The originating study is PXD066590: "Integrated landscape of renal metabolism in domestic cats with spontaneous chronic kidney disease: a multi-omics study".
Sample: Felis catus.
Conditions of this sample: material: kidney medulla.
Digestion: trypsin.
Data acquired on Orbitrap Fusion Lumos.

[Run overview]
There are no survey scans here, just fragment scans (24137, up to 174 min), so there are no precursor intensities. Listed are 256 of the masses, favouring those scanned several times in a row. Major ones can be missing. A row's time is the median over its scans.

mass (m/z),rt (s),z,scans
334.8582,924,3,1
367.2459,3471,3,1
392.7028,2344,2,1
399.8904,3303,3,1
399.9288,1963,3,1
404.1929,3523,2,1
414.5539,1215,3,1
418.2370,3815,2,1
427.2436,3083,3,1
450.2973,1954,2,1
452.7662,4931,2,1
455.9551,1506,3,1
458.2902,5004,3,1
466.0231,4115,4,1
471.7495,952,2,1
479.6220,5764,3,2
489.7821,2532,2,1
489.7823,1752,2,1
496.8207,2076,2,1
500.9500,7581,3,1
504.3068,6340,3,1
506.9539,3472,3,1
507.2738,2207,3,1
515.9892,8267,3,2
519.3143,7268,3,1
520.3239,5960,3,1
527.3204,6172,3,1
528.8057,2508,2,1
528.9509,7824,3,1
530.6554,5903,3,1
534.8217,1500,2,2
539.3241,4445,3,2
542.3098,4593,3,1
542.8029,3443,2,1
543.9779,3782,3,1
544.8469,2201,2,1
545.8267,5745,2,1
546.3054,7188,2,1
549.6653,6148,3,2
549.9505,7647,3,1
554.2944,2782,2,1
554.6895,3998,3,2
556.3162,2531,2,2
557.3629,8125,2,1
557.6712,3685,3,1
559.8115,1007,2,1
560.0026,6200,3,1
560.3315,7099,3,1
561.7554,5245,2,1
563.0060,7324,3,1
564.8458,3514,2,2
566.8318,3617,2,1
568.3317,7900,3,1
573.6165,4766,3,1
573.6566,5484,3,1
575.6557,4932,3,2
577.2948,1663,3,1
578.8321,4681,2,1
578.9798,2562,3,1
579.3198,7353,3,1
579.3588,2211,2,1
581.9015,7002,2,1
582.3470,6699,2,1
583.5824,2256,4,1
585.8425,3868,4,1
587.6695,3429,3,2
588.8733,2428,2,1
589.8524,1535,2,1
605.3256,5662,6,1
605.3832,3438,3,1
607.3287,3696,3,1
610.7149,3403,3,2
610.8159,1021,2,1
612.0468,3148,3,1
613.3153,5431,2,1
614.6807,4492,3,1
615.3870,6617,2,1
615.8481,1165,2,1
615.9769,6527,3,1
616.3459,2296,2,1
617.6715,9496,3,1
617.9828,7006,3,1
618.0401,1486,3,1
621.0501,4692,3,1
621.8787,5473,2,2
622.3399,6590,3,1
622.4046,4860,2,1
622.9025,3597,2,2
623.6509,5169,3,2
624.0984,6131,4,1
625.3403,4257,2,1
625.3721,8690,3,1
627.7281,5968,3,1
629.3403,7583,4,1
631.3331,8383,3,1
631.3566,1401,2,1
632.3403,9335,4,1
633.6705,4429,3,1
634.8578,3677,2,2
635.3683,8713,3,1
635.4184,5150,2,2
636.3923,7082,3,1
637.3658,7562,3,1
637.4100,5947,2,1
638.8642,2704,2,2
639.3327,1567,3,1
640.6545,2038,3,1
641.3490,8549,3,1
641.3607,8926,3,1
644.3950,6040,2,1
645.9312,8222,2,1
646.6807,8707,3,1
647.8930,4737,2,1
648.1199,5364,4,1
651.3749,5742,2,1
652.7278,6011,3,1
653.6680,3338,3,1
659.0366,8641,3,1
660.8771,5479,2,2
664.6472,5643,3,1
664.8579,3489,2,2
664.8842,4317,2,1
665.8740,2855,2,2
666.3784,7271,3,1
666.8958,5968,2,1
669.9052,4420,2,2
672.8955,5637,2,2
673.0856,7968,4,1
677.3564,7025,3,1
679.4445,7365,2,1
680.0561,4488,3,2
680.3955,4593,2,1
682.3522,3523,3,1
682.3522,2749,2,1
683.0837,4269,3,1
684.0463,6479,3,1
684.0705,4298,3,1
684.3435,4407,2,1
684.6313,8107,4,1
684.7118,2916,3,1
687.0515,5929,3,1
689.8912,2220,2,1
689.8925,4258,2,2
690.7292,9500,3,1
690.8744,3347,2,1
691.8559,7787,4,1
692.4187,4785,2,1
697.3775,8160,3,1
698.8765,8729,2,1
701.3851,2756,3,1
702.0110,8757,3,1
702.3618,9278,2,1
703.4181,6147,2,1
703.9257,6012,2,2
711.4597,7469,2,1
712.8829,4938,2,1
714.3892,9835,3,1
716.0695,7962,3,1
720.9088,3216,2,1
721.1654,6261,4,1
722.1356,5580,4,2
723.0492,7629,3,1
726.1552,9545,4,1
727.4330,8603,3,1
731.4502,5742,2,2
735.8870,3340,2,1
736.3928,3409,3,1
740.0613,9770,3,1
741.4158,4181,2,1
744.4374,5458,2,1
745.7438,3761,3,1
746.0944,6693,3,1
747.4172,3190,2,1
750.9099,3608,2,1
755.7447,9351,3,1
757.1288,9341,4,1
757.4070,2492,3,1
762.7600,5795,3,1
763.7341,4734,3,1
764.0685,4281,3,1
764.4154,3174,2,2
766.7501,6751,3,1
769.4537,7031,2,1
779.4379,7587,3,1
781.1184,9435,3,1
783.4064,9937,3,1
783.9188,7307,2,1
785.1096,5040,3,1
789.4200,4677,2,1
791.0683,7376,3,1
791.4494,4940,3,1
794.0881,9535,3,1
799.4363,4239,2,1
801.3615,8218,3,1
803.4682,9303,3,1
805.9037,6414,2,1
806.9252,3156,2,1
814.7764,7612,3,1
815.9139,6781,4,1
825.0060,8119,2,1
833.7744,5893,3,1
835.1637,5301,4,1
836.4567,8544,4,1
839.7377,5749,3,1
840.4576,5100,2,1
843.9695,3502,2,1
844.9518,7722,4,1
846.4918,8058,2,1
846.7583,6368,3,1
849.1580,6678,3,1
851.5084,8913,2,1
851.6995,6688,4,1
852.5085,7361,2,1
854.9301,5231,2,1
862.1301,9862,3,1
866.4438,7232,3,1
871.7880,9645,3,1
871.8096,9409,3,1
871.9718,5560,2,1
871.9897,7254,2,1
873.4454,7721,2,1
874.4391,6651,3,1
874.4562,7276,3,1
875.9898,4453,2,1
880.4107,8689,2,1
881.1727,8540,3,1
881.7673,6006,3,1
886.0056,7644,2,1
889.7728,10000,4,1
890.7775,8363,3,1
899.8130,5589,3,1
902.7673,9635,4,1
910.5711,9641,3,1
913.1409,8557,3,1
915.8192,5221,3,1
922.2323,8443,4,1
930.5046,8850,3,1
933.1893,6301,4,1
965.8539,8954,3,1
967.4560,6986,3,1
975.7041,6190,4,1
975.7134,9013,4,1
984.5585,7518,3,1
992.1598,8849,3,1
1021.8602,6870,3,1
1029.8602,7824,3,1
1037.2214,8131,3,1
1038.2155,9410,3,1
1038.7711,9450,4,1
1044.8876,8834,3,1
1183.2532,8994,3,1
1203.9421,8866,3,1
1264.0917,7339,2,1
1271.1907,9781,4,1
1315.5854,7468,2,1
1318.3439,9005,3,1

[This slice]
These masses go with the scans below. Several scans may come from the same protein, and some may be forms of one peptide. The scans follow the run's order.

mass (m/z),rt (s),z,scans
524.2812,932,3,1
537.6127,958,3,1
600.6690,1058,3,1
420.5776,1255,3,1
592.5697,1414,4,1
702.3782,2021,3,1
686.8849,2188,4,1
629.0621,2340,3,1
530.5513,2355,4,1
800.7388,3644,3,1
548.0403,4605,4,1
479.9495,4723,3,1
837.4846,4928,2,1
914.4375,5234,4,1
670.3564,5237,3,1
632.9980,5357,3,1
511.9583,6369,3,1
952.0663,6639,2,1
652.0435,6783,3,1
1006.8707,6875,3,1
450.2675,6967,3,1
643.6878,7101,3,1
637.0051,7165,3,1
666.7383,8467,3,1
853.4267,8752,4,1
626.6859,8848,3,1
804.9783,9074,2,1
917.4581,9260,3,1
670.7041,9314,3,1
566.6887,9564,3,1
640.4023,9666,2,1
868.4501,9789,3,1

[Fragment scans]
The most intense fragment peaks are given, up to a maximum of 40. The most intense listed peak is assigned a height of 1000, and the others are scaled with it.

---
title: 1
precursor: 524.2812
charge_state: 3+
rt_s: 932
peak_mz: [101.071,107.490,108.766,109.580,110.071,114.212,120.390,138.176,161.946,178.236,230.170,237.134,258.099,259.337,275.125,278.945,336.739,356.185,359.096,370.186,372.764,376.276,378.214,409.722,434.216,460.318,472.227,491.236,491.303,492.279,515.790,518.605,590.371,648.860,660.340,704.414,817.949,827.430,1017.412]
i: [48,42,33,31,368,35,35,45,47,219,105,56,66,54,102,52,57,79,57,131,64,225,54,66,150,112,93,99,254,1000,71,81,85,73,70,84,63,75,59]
Peak assignments: 101.071 -> imm. Q | 110.071 -> imm. H | 230.170 -> whole tag | 275.125 -> b2 | 356.185 -> b3-18 | 370.186 -> b6^2+ | 376.276 -> y1 | 434.216 -> b7^2+ | 491.236 -> b8^2+ | 491.303 -> y2 | 518.605 -> precursor-17^3+ | 590.371 -> y3 | 648.860 -> y9^2+ | 704.414 -> y4
Candidates:
1) HHVLHDQNVDK(+229.16), 99%
Source protein: 2-oxoglutarate dehydrogenase complex component E1 (OGDH, A0ABI7XT75)

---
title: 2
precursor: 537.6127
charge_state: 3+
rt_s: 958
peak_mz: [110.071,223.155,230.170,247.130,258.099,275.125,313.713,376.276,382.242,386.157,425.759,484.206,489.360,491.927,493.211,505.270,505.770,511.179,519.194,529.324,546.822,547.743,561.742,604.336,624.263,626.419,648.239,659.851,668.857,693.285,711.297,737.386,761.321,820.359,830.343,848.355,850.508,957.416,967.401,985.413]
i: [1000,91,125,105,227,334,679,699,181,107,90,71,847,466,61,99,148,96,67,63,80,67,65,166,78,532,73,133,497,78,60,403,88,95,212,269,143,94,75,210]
Peak assignments: 110.071 -> imm. H | 230.170 -> whole tag | 247.130 -> a2 | 275.125 -> b2 | 313.713 -> y3^2+ | 376.276 -> y1 | 382.242 -> y4^2+ | 386.157 -> b3-18 | 425.759 -> y5^2+ | 484.206 -> b8-18^2+ | 489.360 -> y2 | 491.927 -> y10^3+ | 493.211 -> b8^2+ | 511.179 -> int(HEDE) | 519.194 -> b4 | 546.822 -> y7^2+ | 561.742 -> b9^2+ | 604.336 -> y8^2+ | 626.419 -> y3 | 648.239 -> b5 | 659.851 -> y9-18^2+ | 668.857 -> y9^2+ | 737.386 -> y10^2+ | 761.321 -> b6 | 820.359 -> a7 | 830.343 -> b7-18 | 848.355 -> b7 | 850.508 -> y5 | 957.416 -> a8 | 967.401 -> b8-18 | 985.413 -> b8
Candidates:
1) HHEDEISHHIK(+229.16), 99%
Source protein: ATPase inhibitor, mitochondrial (A0ABI7ZT71)

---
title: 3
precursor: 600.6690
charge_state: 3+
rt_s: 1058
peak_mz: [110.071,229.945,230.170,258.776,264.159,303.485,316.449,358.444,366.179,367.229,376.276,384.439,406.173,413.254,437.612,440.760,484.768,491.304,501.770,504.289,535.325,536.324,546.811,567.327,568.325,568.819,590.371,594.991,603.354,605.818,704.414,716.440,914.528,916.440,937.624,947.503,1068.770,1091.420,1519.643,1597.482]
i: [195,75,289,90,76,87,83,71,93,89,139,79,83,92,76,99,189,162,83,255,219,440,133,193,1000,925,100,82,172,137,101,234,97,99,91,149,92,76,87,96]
Against scan 1, this peptide measures about 229.16 Da heavier. Shared peaks include scan 1's y1, y2, y3 and y4. Moved by the same mass, divided by the ion's charge: scan 1's b2 to 504.289, b6^2+ to 484.768, b8^2+ to 605.818.
Peak assignments: 110.071 -> imm. H | 230.170 -> whole tag | 366.179 -> int(LHD) | 367.229 -> b1 | 376.276 -> y1 | 484.768 -> b6^2+ | 491.304 -> y2 | 504.289 -> b2 | 590.371 -> y3 | 594.991 -> precursor-17^3+ | 603.354 -> b3 | 605.818 -> b8^2+ | 704.414 -> y4 | 716.440 -> b4 | 947.503 -> y6
Candidates:
1) (+229.16)-HHVLHDQNVDK(+229.16), 99%
Source protein: 2-oxoglutarate dehydrogenase complex component E1 (OGDH, A0ABI7XT75)

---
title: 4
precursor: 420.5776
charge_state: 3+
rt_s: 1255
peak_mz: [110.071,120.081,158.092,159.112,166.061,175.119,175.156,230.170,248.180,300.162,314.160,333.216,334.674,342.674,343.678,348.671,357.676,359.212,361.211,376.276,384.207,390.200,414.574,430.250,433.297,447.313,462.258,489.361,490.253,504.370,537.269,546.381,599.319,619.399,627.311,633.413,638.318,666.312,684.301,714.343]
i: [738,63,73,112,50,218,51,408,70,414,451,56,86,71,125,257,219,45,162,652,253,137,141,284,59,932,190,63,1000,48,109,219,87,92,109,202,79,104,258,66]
Peak assignments: 110.071 -> imm. H | 230.170 -> whole tag | 314.160 -> b3^2+ | 333.216 -> a1 | 348.671 -> b4-18^2+ | 357.676 -> b4^2+ | 361.211 -> b1 | 376.276 -> y1 | 414.574 -> precursor-18^3+ | 447.313 -> y2 | 462.258 -> a2 | 490.253 -> b2 | 546.381 -> y3 | 599.319 -> a3 | 627.311 -> b3 | 633.413 -> y4 | 714.343 -> b4
Candidates:
1) (+229.16)-MEHSVAK(+229.16), 99%
Source protein: 11-beta-hydroxysteroid dehydrogenase 1 (HSD11B1, A0ABI7W8E6)

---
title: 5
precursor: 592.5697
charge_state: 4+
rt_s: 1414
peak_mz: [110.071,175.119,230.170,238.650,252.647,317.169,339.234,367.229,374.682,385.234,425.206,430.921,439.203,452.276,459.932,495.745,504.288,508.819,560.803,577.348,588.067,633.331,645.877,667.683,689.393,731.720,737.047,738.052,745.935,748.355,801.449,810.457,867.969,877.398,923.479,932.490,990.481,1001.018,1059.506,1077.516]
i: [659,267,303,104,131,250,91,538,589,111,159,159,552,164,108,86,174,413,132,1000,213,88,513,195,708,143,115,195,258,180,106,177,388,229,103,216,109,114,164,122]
Peak assignments: 110.071 -> imm. H | 175.119 -> y1 | 230.170 -> whole tag | 252.647 -> b2^2+ | 317.169 -> b3^2+ | 339.234 -> a1 | 367.229 -> b1 | 374.682 -> b4^2+ | 385.234 -> y7^3+ | 430.921 -> y8^3+ | 439.203 -> b5^2+ | 452.276 -> y5^2+ | 459.932 -> y9^3+ | 495.745 -> b6^2+ | 504.288 -> b2 | 508.819 -> y6^2+ | 577.348 -> y7^2+ | 588.067 -> precursor-18^4+ | 633.331 -> b3 | 645.877 -> y8^2+ | 667.683 -> y14^3+ | 689.393 -> y9^2+ | 731.720 -> b14^3+ | 745.935 -> y10^2+ | 748.355 -> b4 | 801.449 -> y11-18^2+ | 810.457 -> y11^2+ | 867.969 -> y12^2+ | 877.398 -> b5 | 923.479 -> y13-18^2+ | 932.490 -> y13^2+ | 990.481 -> b6 | 1001.018 -> y14^2+ | 1059.506 -> b7-18 | 1077.516 -> b7
Candidates:
1) (+229.16)-HHEDEISHHIK(+229.16)EIER, 99%
Source protein: ATPase inhibitor, mitochondrial (A0ABI7ZT71)

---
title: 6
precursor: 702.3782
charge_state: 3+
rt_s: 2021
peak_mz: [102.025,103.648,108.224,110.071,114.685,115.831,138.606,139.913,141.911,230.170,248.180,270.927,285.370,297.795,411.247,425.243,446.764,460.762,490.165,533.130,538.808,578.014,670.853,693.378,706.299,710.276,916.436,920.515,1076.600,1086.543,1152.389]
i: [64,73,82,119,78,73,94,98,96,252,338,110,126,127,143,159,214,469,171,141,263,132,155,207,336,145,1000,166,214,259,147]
Peak assignments: 110.071 -> imm. H | 230.170 -> whole tag | 425.243 -> b7^2+ | 460.762 -> b8^2+ | 538.808 -> b10^2+ | 706.299 -> y6 | 916.436 -> y8 | 920.515 -> b8 | 1076.600 -> b10 | 1086.543 -> y10
Candidates:
1) (+229.16)-HVSPAGAAVGIPLSEDEAR, 90%
Source protein: Bifunctional purine biosynthesis protein ATIC (ATIC, A0ABI7ZRX7)

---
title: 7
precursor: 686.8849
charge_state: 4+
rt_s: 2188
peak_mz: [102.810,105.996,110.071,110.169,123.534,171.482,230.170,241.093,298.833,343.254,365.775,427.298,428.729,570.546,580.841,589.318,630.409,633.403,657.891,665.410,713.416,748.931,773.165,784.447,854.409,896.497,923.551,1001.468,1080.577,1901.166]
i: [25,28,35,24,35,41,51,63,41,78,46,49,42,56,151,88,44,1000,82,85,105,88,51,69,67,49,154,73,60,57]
Peak assignments: 230.170 -> whole tag | 580.841 -> b10^2+ | 589.318 -> y13^2+ | 713.416 -> b13^2+ | 748.931 -> b14^2+ | 784.447 -> b15^2+ | 896.497 -> y10 | 1080.577 -> y12
Candidates:
1) (+229.16)-AAPRPAPAAQPPAAAPPSAVGSPAAAPR, 60%
2) none of these, 40%
Source protein: CHCH domain-containing protein (CHCHD2, A0ABI7XXQ6), if the peptide is right

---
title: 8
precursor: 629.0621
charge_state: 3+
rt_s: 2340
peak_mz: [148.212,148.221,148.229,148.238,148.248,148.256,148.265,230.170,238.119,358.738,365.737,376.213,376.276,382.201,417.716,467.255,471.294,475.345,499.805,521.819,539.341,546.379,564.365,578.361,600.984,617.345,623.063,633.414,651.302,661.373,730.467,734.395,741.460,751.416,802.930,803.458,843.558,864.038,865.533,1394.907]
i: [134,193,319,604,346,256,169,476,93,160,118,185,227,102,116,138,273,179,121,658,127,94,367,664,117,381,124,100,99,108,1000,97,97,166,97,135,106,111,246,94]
Peak assignments: 230.170 -> whole tag | 358.738 -> b2^2+ | 365.737 -> y5^2+ | 376.276 -> y1 | 471.294 -> b4^2+ | 475.345 -> y2 | 521.819 -> b5^2+ | 546.379 -> y3 | 578.361 -> b6^2+ | 623.063 -> precursor-18^3+ | 633.414 -> y4 | 730.467 -> y5 | 843.558 -> y6
Candidates:
1) (+229.16)-EK(+229.16)PQTLPSAVK(+229.16), 99%
Source protein: FHA domain-containing protein (PPP1R8, A0ABI7YZV2)

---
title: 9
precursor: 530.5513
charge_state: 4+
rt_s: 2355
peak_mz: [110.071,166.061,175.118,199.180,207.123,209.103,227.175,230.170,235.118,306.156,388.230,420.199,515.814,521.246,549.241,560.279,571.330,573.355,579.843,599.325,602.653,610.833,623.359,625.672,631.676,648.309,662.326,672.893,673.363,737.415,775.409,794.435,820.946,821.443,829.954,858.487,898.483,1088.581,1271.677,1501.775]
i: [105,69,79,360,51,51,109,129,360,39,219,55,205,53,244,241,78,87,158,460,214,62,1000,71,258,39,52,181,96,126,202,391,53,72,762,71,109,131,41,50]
Peak assignments: -
Candidates: no confident match

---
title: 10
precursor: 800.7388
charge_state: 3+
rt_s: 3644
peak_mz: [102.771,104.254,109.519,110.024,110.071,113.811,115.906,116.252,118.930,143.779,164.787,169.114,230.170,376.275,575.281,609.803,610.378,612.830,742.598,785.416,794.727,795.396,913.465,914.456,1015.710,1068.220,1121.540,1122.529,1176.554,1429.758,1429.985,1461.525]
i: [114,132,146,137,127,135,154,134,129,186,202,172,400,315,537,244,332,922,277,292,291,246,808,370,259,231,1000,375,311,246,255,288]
Peak assignments: 230.170 -> whole tag | 376.275 -> y1 | 575.281 -> b3 | 610.378 -> y3 | 612.830 -> y9^2+ | 785.416 -> b5 | 794.727 -> precursor-18^3+ | 913.465 -> y14^2+ | 914.456 -> b6 | 1176.554 -> b8
Candidates:
1) (+229.16)-GC(+57.02)QPIEFDATGNRDYAK(+229.16), 90%
Source protein: Integrin subunit alpha V (ITGAV, A0ABI7YCS4)

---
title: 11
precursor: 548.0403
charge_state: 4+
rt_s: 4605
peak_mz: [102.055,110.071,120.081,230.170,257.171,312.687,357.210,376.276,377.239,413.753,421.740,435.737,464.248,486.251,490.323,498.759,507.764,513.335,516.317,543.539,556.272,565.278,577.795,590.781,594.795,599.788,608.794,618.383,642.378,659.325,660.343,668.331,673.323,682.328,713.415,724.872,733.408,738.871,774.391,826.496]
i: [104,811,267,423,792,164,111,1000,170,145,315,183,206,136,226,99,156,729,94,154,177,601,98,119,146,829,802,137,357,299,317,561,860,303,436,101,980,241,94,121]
Peak assignments: 102.055 -> imm. E | 110.071 -> imm. H | 120.081 -> imm. F | 230.170 -> whole tag | 257.171 -> y2^2+ | 312.687 -> y3-18^2+ | 357.210 -> y4^2+ | 376.276 -> y1 | 377.239 -> b1 | 413.753 -> y5^2+ | 435.737 -> b5^2+ | 464.248 -> b6^2+ | 486.251 -> y11^3+ | 490.323 -> b2 | 498.759 -> b7-18^2+ | 507.764 -> b7^2+ | 513.335 -> y2 | 543.539 -> precursor-18^4+ | 556.272 -> b8-18^2+ | 565.278 -> b8^2+ | 599.788 -> b9-18^2+ | 608.794 -> b9^2+ | 618.383 -> b3 | 642.378 -> y3 | 660.343 -> y10^2+ | 673.323 -> b10-18^2+ | 682.328 -> b10^2+ | 713.415 -> y4 | 733.408 -> b4 | 738.871 -> b11^2+ | 774.391 -> b12^2+ | 826.496 -> y5
Candidates:
1) (+229.16)-FLQDHGSDSFLAEHK(+229.16), 99%
Source protein: peptidylprolyl isomerase (FKBP3, A0ABI7WIB1)

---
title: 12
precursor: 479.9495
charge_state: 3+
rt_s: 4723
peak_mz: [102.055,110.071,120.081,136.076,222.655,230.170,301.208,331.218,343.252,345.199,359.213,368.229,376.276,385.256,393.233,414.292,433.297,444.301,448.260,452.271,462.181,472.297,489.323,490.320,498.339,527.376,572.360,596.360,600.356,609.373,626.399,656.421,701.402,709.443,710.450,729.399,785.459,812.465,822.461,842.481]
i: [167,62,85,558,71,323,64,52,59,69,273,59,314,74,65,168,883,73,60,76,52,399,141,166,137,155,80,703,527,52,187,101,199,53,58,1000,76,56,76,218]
Peak assignments: 102.055 -> imm. E | 136.076 -> imm. Y | 230.170 -> whole tag | 331.218 -> a1 | 359.213 -> b1 | 376.276 -> y1 | 433.297 -> y2 | 444.301 -> a2 | 472.297 -> b2 | 572.360 -> a3 | 596.360 -> y3 | 600.356 -> b3 | 701.402 -> a4 | 709.443 -> y4 | 729.399 -> b4 | 842.481 -> b5
Candidates:
1) (+229.16)-EIQELYGK(+229.16), 99%
Source protein: Matrilysin (MMP7, P55032)

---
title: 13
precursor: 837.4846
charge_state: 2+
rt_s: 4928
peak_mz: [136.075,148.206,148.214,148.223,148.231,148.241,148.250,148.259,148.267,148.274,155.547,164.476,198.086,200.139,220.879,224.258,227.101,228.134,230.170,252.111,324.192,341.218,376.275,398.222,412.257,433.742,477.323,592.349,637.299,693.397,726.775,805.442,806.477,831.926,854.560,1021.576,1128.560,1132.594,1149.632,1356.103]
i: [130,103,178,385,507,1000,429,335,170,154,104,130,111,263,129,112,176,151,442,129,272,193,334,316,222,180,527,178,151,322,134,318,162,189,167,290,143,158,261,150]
Peak assignments: 200.139 -> a2 | 228.134 -> b2 | 230.170 -> whole tag | 324.192 -> b3-17 | 341.218 -> b3 | 376.275 -> y1 | 412.257 -> b4 | 477.323 -> y2 | 592.349 -> y3 | 693.397 -> y4 | 806.477 -> y5 | 1021.576 -> y7 | 1132.594 -> y8-17 | 1149.632 -> y8
Candidates:
1) QVLALQSQLTDTK(+229.16), 99%
Source protein: Myosin heavy chain 10 (MYH10, A0ABI7Z1Y0)

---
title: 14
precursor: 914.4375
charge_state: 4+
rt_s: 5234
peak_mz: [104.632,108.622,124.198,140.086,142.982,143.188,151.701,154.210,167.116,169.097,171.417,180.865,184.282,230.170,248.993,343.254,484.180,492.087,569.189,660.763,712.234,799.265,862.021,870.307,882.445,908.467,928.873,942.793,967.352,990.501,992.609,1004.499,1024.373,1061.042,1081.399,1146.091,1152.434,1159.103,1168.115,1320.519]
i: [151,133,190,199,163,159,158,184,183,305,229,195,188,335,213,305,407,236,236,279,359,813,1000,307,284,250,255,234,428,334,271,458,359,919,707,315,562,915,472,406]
Peak assignments: 169.097 -> int(PA) | 230.170 -> whole tag | 343.254 -> b1 | 484.180 -> y8^2+ | 660.763 -> y13^2+ | 712.234 -> y5 | 799.265 -> y6 | 870.307 -> y7 | 967.352 -> y8 | 1004.499 -> b18^2+ | 1024.373 -> y9 | 1061.042 -> b19^2+ | 1081.399 -> y10 | 1152.434 -> y11 | 1159.103 -> b21-18^2+ | 1168.115 -> b21^2+ | 1320.519 -> y13
Candidates:
1) (+229.16)-LQLGTSQEGQGPTASHGELLTPAAGGPASGC(+57.02)C(+57.02)C(+57.02)R, 90%
Source protein: Protein kinase domain-containing protein (CAMK1, A0ABI7WXP2)

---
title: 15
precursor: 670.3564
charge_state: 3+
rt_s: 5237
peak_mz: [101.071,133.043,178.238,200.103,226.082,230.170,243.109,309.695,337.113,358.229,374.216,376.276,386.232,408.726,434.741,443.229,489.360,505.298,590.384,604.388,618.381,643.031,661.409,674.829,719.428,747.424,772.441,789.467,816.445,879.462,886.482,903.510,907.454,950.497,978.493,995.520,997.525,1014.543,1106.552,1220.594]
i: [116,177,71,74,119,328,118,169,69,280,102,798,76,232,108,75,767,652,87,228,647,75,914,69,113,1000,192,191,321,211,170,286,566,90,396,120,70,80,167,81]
Peak assignments: 101.071 -> imm. Q | 133.043 -> imm. C(cam) | 200.103 -> int(AQ) | 230.170 -> whole tag | 243.109 -> int(QN) | 358.229 -> b1 | 376.276 -> y1 | 386.232 -> y5-18^2+ | 489.360 -> y2 | 505.298 -> b2 | 590.384 -> a3 | 604.388 -> y3 | 618.381 -> b3 | 661.409 -> y4 | 719.428 -> a4 | 747.424 -> b4 | 772.441 -> y5-17 | 789.467 -> y5 | 879.462 -> a5 | 886.482 -> y6-17 | 903.510 -> y6 | 907.454 -> b5 | 950.497 -> a6 | 978.493 -> b6 | 1014.543 -> y7-17 | 1106.552 -> b7 | 1220.594 -> b8
Candidates:
1) (+229.16)-QFLEC(+57.02)AQNQGDLK(+229.16), 99%
Source protein: CHCH domain-containing protein (CHCHD2, A0ABI7XXQ6)

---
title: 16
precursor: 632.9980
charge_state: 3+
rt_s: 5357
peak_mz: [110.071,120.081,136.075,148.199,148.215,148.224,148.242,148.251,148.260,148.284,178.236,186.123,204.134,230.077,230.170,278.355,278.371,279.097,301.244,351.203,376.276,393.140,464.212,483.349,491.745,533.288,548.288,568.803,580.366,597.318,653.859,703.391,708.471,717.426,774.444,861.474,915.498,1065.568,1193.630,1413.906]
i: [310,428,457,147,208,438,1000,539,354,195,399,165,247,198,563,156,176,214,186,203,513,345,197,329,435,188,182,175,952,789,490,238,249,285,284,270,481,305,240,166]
Peak assignments: -
Candidates: no reliable match

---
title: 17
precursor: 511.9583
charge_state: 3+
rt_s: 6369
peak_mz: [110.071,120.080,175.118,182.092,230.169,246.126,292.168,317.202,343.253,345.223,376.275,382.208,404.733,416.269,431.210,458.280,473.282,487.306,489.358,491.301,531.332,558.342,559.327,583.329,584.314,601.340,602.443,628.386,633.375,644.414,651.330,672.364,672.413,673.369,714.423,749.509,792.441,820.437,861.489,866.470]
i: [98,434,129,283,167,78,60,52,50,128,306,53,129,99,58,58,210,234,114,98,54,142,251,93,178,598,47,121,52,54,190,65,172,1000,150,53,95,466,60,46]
Peak assignments: 120.080 -> imm. F | 175.118 -> y1 | 230.169 -> whole tag | 317.202 -> b1 | 345.223 -> y3 | 416.269 -> b2 | 473.282 -> y4 | 487.306 -> b3 | 558.342 -> b4 | 584.314 -> y5-17 | 601.340 -> y5 | 673.369 -> b5 | 714.423 -> y6 | 792.441 -> a6 | 820.437 -> b6 | 861.489 -> y7
Candidates:
1) (+229.16)-SVAADFIQQGIR, 99%
Source protein: Dehydrogenase/reductase SDR family member 6 (BDH2, A0ABI8A0G2)

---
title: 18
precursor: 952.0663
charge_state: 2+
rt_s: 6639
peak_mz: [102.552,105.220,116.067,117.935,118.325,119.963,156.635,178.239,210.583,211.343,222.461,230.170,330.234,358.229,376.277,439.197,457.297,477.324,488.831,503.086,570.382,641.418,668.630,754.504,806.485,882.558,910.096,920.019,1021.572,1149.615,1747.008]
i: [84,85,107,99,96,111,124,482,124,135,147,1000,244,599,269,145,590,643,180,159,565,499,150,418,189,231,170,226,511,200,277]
Against scan 13, the neutral mass is about 229.16 Da heavier. Recurring here: scan 13's y1, y2, y5 and y7. Moved by the same mass: scan 13's b2 to 457.297, b3 to 570.382, b4 to 641.418.
Peak assignments: 230.170 -> whole tag | 330.234 -> a1 | 358.229 -> b1 | 376.277 -> y1 | 457.297 -> b2 | 477.324 -> y2 | 570.382 -> b3 | 641.418 -> b4 | 754.504 -> b5 | 806.485 -> y5 | 882.558 -> b6 | 1021.572 -> y7
Candidates:
1) (+229.16)-QVLALQSQLTDTK(+229.16), 99%
Source protein: Myosin heavy chain 10 (MYH10, A0ABI7Z1Y0)

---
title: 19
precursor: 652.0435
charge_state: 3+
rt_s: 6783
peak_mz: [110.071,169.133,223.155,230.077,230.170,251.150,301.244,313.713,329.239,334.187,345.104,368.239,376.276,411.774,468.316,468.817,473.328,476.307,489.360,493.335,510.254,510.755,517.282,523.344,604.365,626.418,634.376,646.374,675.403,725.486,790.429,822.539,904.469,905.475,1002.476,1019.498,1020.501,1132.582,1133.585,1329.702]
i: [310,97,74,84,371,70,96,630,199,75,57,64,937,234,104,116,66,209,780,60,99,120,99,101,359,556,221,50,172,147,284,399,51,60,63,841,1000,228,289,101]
Peak assignments: 110.071 -> imm. H | 223.155 -> int(HL-28) | 230.077 -> int(DN) | 230.170 -> whole tag | 251.150 -> int(HL) | 301.244 -> a1 | 313.713 -> y3^2+ | 329.239 -> b1 | 334.187 -> int(PVH) | 345.104 -> int(DND) | 376.276 -> y1 | 411.774 -> y5^2+ | 468.316 -> y6^2+ | 468.817 -> y6^2+ M+1 | 476.307 -> b2 | 489.360 -> y2 | 604.365 -> b3 | 626.418 -> y3 | 646.374 -> precursor-17^3+ | 675.403 -> b4 | 725.486 -> y4 | 790.429 -> b5 | 822.539 -> y5 | 904.469 -> b6 | 1002.476 -> b7-17 | 1019.498 -> b7 | 1020.501 -> b7 M+1 | 1132.582 -> b8 | 1133.585 -> b8 M+1
Candidates:
1) (+229.16)-VFQADNDLPVHLK(+229.16), 99%
Source protein: Cytochrome c oxidase subunit 7A1, mitochondrial (SAMD13, A0ABI7ZTB0)

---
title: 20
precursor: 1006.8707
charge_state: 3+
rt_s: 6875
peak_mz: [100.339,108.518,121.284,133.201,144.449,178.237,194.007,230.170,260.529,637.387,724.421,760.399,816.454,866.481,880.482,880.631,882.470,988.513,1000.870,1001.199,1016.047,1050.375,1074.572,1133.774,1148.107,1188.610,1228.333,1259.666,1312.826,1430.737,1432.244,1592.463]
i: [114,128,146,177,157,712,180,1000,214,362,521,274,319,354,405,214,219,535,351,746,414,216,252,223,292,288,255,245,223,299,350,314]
Peak assignments: 230.170 -> whole tag | 637.387 -> y4 | 724.421 -> y5 | 760.399 -> b5 | 816.454 -> b11^2+ | 880.482 -> b12^2+ | 988.513 -> b7 | 1000.870 -> precursor-18^3+ | 1001.199 -> precursor-17^3+ | 1016.047 -> y15^2+ | 1074.572 -> b16^2+ | 1148.107 -> b17^2+ | 1188.610 -> y9 | 1259.666 -> y10
Candidates:
1) (+229.16)-ATQETIDK(+229.16)TANQASETFSGFGK(+229.16), 90%
Source protein: Adipogenesis regulatory factor (ADIRF, A0ABI7WPW1)

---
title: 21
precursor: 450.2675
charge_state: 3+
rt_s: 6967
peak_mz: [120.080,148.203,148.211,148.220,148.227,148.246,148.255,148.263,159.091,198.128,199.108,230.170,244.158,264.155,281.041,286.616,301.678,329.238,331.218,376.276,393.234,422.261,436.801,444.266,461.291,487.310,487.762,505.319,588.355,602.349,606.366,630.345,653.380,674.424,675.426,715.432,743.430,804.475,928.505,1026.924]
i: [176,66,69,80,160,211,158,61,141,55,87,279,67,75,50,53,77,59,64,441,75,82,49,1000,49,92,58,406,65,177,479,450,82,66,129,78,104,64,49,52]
Peak assignments: 159.091 -> imm. W | 230.170 -> whole tag | 244.158 -> y2-18^2+ | 329.238 -> b1 | 376.276 -> y1 | 444.266 -> b2 | 487.310 -> y2-18 | 505.319 -> y2 | 588.355 -> y3-18 | 602.349 -> a3 | 606.366 -> y3 | 630.345 -> b3 | 715.432 -> a4 | 743.430 -> b4
Candidates:
1) (+229.16)-VDWLTEK(+229.16), 99%
Source protein: RNA helicase (EIF4A2, A0ABI7ZCN2)

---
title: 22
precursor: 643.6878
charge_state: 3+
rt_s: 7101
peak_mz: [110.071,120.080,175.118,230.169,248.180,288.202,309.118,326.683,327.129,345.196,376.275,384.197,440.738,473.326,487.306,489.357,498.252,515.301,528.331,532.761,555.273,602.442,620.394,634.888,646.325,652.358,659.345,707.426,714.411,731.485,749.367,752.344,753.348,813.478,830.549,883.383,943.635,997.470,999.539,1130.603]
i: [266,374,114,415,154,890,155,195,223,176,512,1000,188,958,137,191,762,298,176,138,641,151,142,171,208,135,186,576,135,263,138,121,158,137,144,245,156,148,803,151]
Peak assignments: 110.071 -> imm. H | 120.080 -> imm. F | 230.169 -> whole tag | 326.683 -> b4^2+ | 345.196 -> b1 | 376.275 -> y1 | 384.197 -> b5^2+ | 440.738 -> b6^2+ | 473.326 -> y2 | 487.306 -> a3 | 498.252 -> b7^2+ | 515.301 -> b3 | 555.273 -> b8^2+ | 620.394 -> y3 | 646.325 -> b10-18^2+ | 652.358 -> b4 | 707.426 -> y4
Candidates:
1) (+229.16)-N(+0.98)GIHDLDNISFPK(+229.16), 99%
Source protein: Proteasome subunit beta (PSMB2, A0A2D0UJY9)

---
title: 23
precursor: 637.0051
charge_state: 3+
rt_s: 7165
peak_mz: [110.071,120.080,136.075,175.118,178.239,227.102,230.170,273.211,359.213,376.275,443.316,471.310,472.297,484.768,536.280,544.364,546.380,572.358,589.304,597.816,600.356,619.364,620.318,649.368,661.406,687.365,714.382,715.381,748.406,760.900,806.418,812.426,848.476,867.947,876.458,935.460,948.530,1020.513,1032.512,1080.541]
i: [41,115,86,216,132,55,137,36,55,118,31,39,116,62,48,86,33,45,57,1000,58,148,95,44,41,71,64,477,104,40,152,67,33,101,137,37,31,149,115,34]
Peak assignments: 120.080 -> imm. F | 136.075 -> imm. Y | 175.118 -> y1 | 227.102 -> int(PE) | 230.170 -> whole tag | 273.211 -> a1 | 443.316 -> a3 | 471.310 -> b3 | 484.768 -> y7^2+ | 536.280 -> y4 | 572.358 -> a4 | 589.304 -> y9-17^2+ | 597.816 -> y9^2+ | 600.356 -> b4 | 649.368 -> y5 | 687.365 -> b10^2+ | 715.381 -> b5 | 760.900 -> b11^2+ | 806.418 -> int(PERYLF) | 812.426 -> b6 | 867.947 -> b13^2+ | 1080.541 -> b8-17
Candidates:
1) (+229.16)-AGLEDPERYLFVDR, 99%
Source protein: Myosin heavy chain 10 (MYH10, A0ABI7Z1Y0)

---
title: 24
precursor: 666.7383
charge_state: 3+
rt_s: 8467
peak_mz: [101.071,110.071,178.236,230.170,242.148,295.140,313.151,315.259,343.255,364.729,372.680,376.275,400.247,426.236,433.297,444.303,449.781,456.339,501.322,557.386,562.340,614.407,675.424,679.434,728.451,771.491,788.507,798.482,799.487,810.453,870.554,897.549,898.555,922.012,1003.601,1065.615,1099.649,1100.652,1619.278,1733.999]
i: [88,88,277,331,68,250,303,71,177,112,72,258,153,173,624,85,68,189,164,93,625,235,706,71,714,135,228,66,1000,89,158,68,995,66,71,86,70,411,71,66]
Peak assignments: 101.071 -> imm. Q | 230.170 -> whole tag | 242.148 -> int(QI) | 295.140 -> int(PSQ-18) | 313.151 -> int(PSQ) | 315.259 -> a1 | 343.255 -> b1 | 376.275 -> y1 | 426.236 -> int(PSQI) | 433.297 -> y2 | 444.303 -> b2 | 449.781 -> y6-18^2+ | 501.322 -> b3 | 562.340 -> y3 | 614.407 -> b4 | 675.424 -> y4 | 728.451 -> b5 | 771.491 -> a6 | 788.507 -> y5 | 799.487 -> b6 | 898.555 -> b7 | 1003.601 -> y7 | 1065.615 -> b9-17 | 1100.652 -> y8
Candidates:
1) (+229.16)-LTGLNAVPSQILEGK(+229.16), 99%
Source protein: Integrin subunit alpha V (ITGAV, A0ABI7YCS4)

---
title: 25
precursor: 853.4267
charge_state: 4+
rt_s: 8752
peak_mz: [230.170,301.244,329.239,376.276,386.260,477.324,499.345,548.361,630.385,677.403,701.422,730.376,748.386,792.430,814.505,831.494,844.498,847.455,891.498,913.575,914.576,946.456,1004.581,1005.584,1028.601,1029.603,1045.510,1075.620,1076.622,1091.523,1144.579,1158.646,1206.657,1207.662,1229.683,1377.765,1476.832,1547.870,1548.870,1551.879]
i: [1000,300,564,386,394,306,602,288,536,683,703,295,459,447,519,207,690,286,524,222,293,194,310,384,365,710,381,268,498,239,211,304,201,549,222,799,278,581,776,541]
Peak assignments: 230.170 -> whole tag | 730.376 -> b6-18 | 748.386 -> b6 | 847.455 -> b7 | 946.456 -> y17^2+ | 1045.510 -> y9 | 1091.523 -> b9 | 1144.579 -> y10
Candidates:
1) (+229.16)-AGAMTSVEDTLTIVTADHSHVFTFGGYTPR, 60%
2) none of these, 40%
Source protein: Alkaline phosphatase, tissue-nonspecific isozyme (ALPL, Q29486), if the peptide is right
Likely interfering peptide: (+229.16)-VGLMAIVDEATK(+229.16) (2+, m/z 853.00): 376.276 -> y1 | 386.260 -> b2 | 477.324 -> y2 | 499.345 -> b3 | 548.361 -> y3 | 630.385 -> b4 | 677.403 -> y4 | 701.422 -> b5 | 792.430 -> y5 | 814.505 -> b6 | 891.498 -> y6 | 913.575 -> b7 | 1004.581 -> y7 | 1028.601 -> b8 | 1075.620 -> y8 | 1206.657 -> y9

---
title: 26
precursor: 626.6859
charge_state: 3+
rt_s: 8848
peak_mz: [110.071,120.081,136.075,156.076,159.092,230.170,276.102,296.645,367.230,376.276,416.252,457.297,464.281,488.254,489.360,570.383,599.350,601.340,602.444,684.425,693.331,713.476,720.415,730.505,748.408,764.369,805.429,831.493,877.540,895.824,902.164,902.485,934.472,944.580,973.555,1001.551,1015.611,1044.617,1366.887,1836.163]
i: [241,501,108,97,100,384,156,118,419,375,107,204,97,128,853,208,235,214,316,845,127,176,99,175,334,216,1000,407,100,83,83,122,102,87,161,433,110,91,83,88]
Peak assignments: 110.071 -> imm. H | 120.081 -> imm. F | 156.076 -> y1 | 230.170 -> whole tag | 296.645 -> y5^2+ | 457.297 -> b3 | 570.383 -> b4 | 684.425 -> b5 | 693.331 -> y6 | 764.369 -> y7 | 831.493 -> b6 | 934.472 -> y9 | 944.580 -> b7 | 1015.611 -> b8
Candidates:
1) (+229.16)-GLGINFLAVATHELGH, 99%
Source protein: Matrilysin (MMP7, P55032)

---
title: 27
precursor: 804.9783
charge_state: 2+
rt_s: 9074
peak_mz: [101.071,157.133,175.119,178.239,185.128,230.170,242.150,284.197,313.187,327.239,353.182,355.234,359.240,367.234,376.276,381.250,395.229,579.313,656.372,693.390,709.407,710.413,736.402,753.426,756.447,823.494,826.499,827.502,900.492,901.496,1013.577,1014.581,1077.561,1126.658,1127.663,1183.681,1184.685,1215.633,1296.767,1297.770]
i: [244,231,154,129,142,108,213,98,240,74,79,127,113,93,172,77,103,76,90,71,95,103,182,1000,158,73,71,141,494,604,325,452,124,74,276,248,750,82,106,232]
Peak assignments: 101.071 -> imm. Q | 157.133 -> a2 | 175.119 -> y1 | 185.128 -> b2 | 242.150 -> int(LQ) | 284.197 -> int(LGL) | 313.187 -> b3 | 355.234 -> int(LQL) | 359.240 -> y3 | 579.313 -> int(PPAEAL) | 656.372 -> y6 | 736.402 -> y7-17 | 753.426 -> y7 | 900.492 -> y8 | 1013.577 -> y9 | 1126.658 -> y10 | 1183.681 -> y11 | 1296.767 -> y12
Candidates:
1) ALQLGLLFPPAEALR, 99%
Source protein: Enoyl-CoA delta isomerase 1 (ECI1, A0ABI7WFY7)

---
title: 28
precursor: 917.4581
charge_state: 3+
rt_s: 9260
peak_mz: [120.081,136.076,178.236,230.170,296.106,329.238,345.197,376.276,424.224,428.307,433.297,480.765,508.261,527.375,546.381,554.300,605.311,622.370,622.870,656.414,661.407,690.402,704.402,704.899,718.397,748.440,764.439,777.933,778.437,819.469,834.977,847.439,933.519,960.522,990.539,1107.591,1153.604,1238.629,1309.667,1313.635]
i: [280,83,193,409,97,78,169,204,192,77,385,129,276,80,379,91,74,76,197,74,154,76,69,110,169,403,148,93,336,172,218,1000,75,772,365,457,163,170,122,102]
Peak assignments: 120.081 -> imm. F | 136.076 -> imm. Y | 230.170 -> whole tag | 345.197 -> b1 | 376.276 -> y1 | 433.297 -> y2 | 508.261 -> b2 | 546.381 -> y3 | 605.311 -> b3 | 661.407 -> y4 | 690.402 -> a4 | 718.397 -> b4 | 748.440 -> y5 | 819.469 -> y6 | 847.439 -> b5 | 933.519 -> y7 | 960.522 -> b6 | 990.539 -> y8 | 1107.591 -> b7 | 1153.604 -> y9 | 1238.629 -> b8 | 1309.667 -> b9 | 1313.635 -> y10
Candidates:
1) (+229.16)-DYPLELFMAQC(+57.02)YGNASDLGK(+229.16), 99%
Source protein: 2-oxoisovalerate dehydrogenase subunit alpha (TMEM91, A0ABI7XAC1)

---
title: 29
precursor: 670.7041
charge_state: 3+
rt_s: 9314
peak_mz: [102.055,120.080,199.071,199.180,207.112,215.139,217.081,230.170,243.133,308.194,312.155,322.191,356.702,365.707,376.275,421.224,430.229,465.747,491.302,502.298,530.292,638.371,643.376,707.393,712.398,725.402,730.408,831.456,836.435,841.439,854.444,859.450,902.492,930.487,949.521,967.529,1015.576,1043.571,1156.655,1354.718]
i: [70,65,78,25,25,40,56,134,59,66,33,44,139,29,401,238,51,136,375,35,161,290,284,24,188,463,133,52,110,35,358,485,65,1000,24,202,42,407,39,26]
Peak assignments: 102.055 -> imm. E | 120.080 -> imm. F | 199.071 -> int(SE-18) | 215.139 -> int(IE-28) | 217.081 -> int(SE) | 230.170 -> whole tag | 243.133 -> int(IE) | 376.275 -> y1 | 491.302 -> y2 | 502.298 -> a3 | 530.292 -> b3 | 638.371 -> y3 | 643.376 -> b4 | 707.393 -> y4-18 | 712.398 -> b5-18 | 725.402 -> y4 | 730.408 -> b5 | 831.456 -> a6 | 836.435 -> y5-18 | 841.439 -> b6-18 | 854.444 -> y5 | 859.450 -> b6 | 902.492 -> a7 | 930.487 -> b7 | 949.521 -> y6-18 | 967.529 -> y6 | 1015.576 -> a8 | 1043.571 -> b8 | 1156.655 -> b9 | 1354.718 -> b11-18
Candidates:
1) (+229.16)-GGWLSEAIIESFDK(+229.16), 99%
Source protein: Glucosylceramidase beta 3 (gene/pseudogene) (GBA3, A0ABI7ZGT9)

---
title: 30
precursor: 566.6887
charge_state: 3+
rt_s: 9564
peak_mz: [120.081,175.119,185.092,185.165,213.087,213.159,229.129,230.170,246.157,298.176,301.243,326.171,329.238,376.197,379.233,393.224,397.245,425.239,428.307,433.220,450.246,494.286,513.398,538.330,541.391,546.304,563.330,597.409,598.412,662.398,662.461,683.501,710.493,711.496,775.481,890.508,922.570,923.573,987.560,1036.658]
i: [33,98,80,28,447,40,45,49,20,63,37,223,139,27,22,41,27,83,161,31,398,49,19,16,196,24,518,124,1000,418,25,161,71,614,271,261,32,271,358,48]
Peak assignments: 120.081 -> imm. F | 175.119 -> y1 | 185.092 -> int(PD-28) | 185.165 -> int(VL-28) | 213.087 -> int(PD) | 213.159 -> int(VL) | 229.129 -> y2-17 | 230.170 -> whole tag | 246.157 -> y2 | 301.243 -> a1 | 326.171 -> int(IPD) | 329.238 -> b1 | 376.197 -> y3-17 | 393.224 -> y3 | 425.239 -> int(PDIV) | 428.307 -> b2 | 433.220 -> y4-17 | 450.246 -> y4 | 494.286 -> y9^2+ | 513.398 -> a3 | 541.391 -> b3 | 546.304 -> y5-17 | 563.330 -> y5 | 598.412 -> b4 | 662.398 -> y6 | 683.501 -> a5 | 711.496 -> b5 | 775.481 -> y7 | 890.508 -> y8 | 923.573 -> b7 | 987.560 -> y9 | 1036.658 -> b8
Candidates:
1) (+229.16)-VVLGIPDIVIGFAR, 99%
Source protein: Matrilysin (MMP7, P55032)

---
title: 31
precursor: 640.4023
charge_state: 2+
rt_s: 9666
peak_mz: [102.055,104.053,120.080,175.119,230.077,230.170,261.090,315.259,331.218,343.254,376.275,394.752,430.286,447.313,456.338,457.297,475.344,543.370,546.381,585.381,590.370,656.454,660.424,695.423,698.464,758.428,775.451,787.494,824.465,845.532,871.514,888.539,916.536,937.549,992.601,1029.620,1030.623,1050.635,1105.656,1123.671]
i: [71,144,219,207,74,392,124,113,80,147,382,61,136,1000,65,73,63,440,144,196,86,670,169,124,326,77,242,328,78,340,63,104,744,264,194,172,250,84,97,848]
Peak assignments: 102.055 -> imm. E | 120.080 -> imm. F | 175.119 -> y1 | 230.170 -> whole tag | 315.259 -> a1 | 343.254 -> b1 | 456.338 -> b2 | 585.381 -> b3 | 695.423 -> y5 | 698.464 -> b4 | 824.465 -> y6 | 845.532 -> b5 | 937.549 -> y7 | 992.601 -> b6
Candidates:
1) (+229.16)-ILELFFLR, 99%
Source protein: 11-beta-hydroxysteroid dehydrogenase 1 (HSD11B1, A0ABI7W8E6)

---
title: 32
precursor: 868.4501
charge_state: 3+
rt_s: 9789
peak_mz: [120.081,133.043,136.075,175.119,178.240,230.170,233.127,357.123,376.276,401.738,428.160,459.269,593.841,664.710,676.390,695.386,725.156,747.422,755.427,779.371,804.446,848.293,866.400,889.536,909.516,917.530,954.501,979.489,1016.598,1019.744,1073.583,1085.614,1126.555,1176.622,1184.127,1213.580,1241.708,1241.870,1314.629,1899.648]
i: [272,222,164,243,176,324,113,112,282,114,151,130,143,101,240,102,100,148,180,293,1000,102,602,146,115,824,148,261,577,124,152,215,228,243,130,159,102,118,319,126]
Peak assignments: 120.081 -> imm. F | 133.043 -> imm. C(cam) | 136.075 -> imm. Y | 175.119 -> y1 | 230.170 -> whole tag | 676.390 -> b4 | 747.422 -> b5 | 779.371 -> y6 | 804.446 -> b6 | 866.400 -> y7 | 889.536 -> a7 | 917.530 -> b7 | 979.489 -> y8 | 1016.598 -> b8 | 1126.555 -> y9 | 1176.622 -> b9 | 1213.580 -> y10 | 1314.629 -> y11
Candidates:
1) (+229.16)-LFADAGLVC(+57.02)ITSFISPYTQDR, 99%
Source protein: Uncharacterized protein (PAPSS1, A0ABI7ZHP6)

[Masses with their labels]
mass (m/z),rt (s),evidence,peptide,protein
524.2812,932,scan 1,HHVLHDQNVDK(+229.16),OGDH
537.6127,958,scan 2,HHEDEISHHIK(+229.16),"ATPase inhibitor, mitochondrial (A0ABI7ZT71)"
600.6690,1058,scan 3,(+229.16)-HHVLHDQNVDK(+229.16),OGDH
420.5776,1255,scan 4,(+229.16)-MEHSVAK(+229.16),HSD11B1
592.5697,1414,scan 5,(+229.16)-HHEDEISHHIK(+229.16)EIER,"ATPase inhibitor, mitochondrial (A0ABI7ZT71)"
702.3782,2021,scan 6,(+229.16)-HVSPAGAAVGIPLSEDEAR,ATIC
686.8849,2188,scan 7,(+229.16)-AAPRPAPAAQPPAAAPPSAVGSPAAAPR (uncertain),"CHCHD2, if the peptide is right"
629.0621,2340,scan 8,(+229.16)-EK(+229.16)PQTLPSAVK(+229.16),PPP1R8
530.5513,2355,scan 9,unassigned,-
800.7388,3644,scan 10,(+229.16)-GC(+57.02)QPIEFDATGNRDYAK(+229.16),ITGAV
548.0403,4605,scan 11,(+229.16)-FLQDHGSDSFLAEHK(+229.16),FKBP3
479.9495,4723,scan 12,(+229.16)-EIQELYGK(+229.16),MMP7
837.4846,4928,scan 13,QVLALQSQLTDTK(+229.16),MYH10
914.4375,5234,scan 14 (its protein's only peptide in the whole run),(+229.16)-LQLGTSQEGQGPTASHGELLTPAAGGPASGC(+57.02)C(+57.02)C(+57.02)R,CAMK1 (rests on one peptide)
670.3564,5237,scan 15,(+229.16)-QFLEC(+57.02)AQNQGDLK(+229.16),CHCHD2
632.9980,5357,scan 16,unassigned,-
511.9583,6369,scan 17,(+229.16)-SVAADFIQQGIR,BDH2
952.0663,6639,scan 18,(+229.16)-QVLALQSQLTDTK(+229.16),MYH10
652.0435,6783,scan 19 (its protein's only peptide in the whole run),(+229.16)-VFQADNDLPVHLK(+229.16),SAMD13 (rests on one peptide)
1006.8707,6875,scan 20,(+229.16)-ATQETIDK(+229.16)TANQASETFSGFGK(+229.16),ADIRF
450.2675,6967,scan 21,(+229.16)-VDWLTEK(+229.16),EIF4A2
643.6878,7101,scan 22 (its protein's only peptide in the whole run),(+229.16)-N(+0.98)GIHDLDNISFPK(+229.16),PSMB2 (rests on one peptide)
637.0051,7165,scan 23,(+229.16)-AGLEDPERYLFVDR,MYH10
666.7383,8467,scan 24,(+229.16)-LTGLNAVPSQILEGK(+229.16),ITGAV
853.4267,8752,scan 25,(+229.16)-AGAMTSVEDTLTIVTADHSHVFTFGGYTPR (uncertain),"ALPL, if the peptide is right"
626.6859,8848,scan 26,(+229.16)-GLGINFLAVATHELGH,MMP7
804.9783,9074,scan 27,ALQLGLLFPPAEALR,ECI1
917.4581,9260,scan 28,(+229.16)-DYPLELFMAQC(+57.02)YGNASDLGK(+229.16),TMEM91
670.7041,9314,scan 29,(+229.16)-GGWLSEAIIESFDK(+229.16),GBA3
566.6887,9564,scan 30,(+229.16)-VVLGIPDIVIGFAR,MMP7
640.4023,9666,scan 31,(+229.16)-ILELFFLR,HSD11B1
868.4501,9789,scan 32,(+229.16)-LFADAGLVC(+57.02)ITSFISPYTQDR,PAPSS1

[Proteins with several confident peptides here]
- Scans 2 and 5: 2 peptides of ATPase inhibitor, mitochondrial (A0ABI7ZT71). These scans cover residues 102-116 of its 139 residues.
- Scans 4 and 31: 2 peptides of 11-beta-hydroxysteroid dehydrogenase 1 (HSD11B1, A0ABI7W8E6). These scans cover residues 199-205 and 275-282 of its 292 residues.
- Scans 10 and 24: 2 peptides of Integrin subunit alpha V (ITGAV, A0ABI7YCS4). These scans cover residues 95-111 and 409-423 of its 1061 residues.
- Scans 12, 26 and 30: 3 peptides of Matrilysin (MMP7, P55032). These scans cover residues 142-155, 198-213 and 248-255 of its 262 residues.
- Scans 13, 18 and 23: 2 peptides of Myosin heavy chain 10 (MYH10, A0ABI7Z1Y0). These scans cover residues 5-18 and 1386-1398 of its 2026 residues.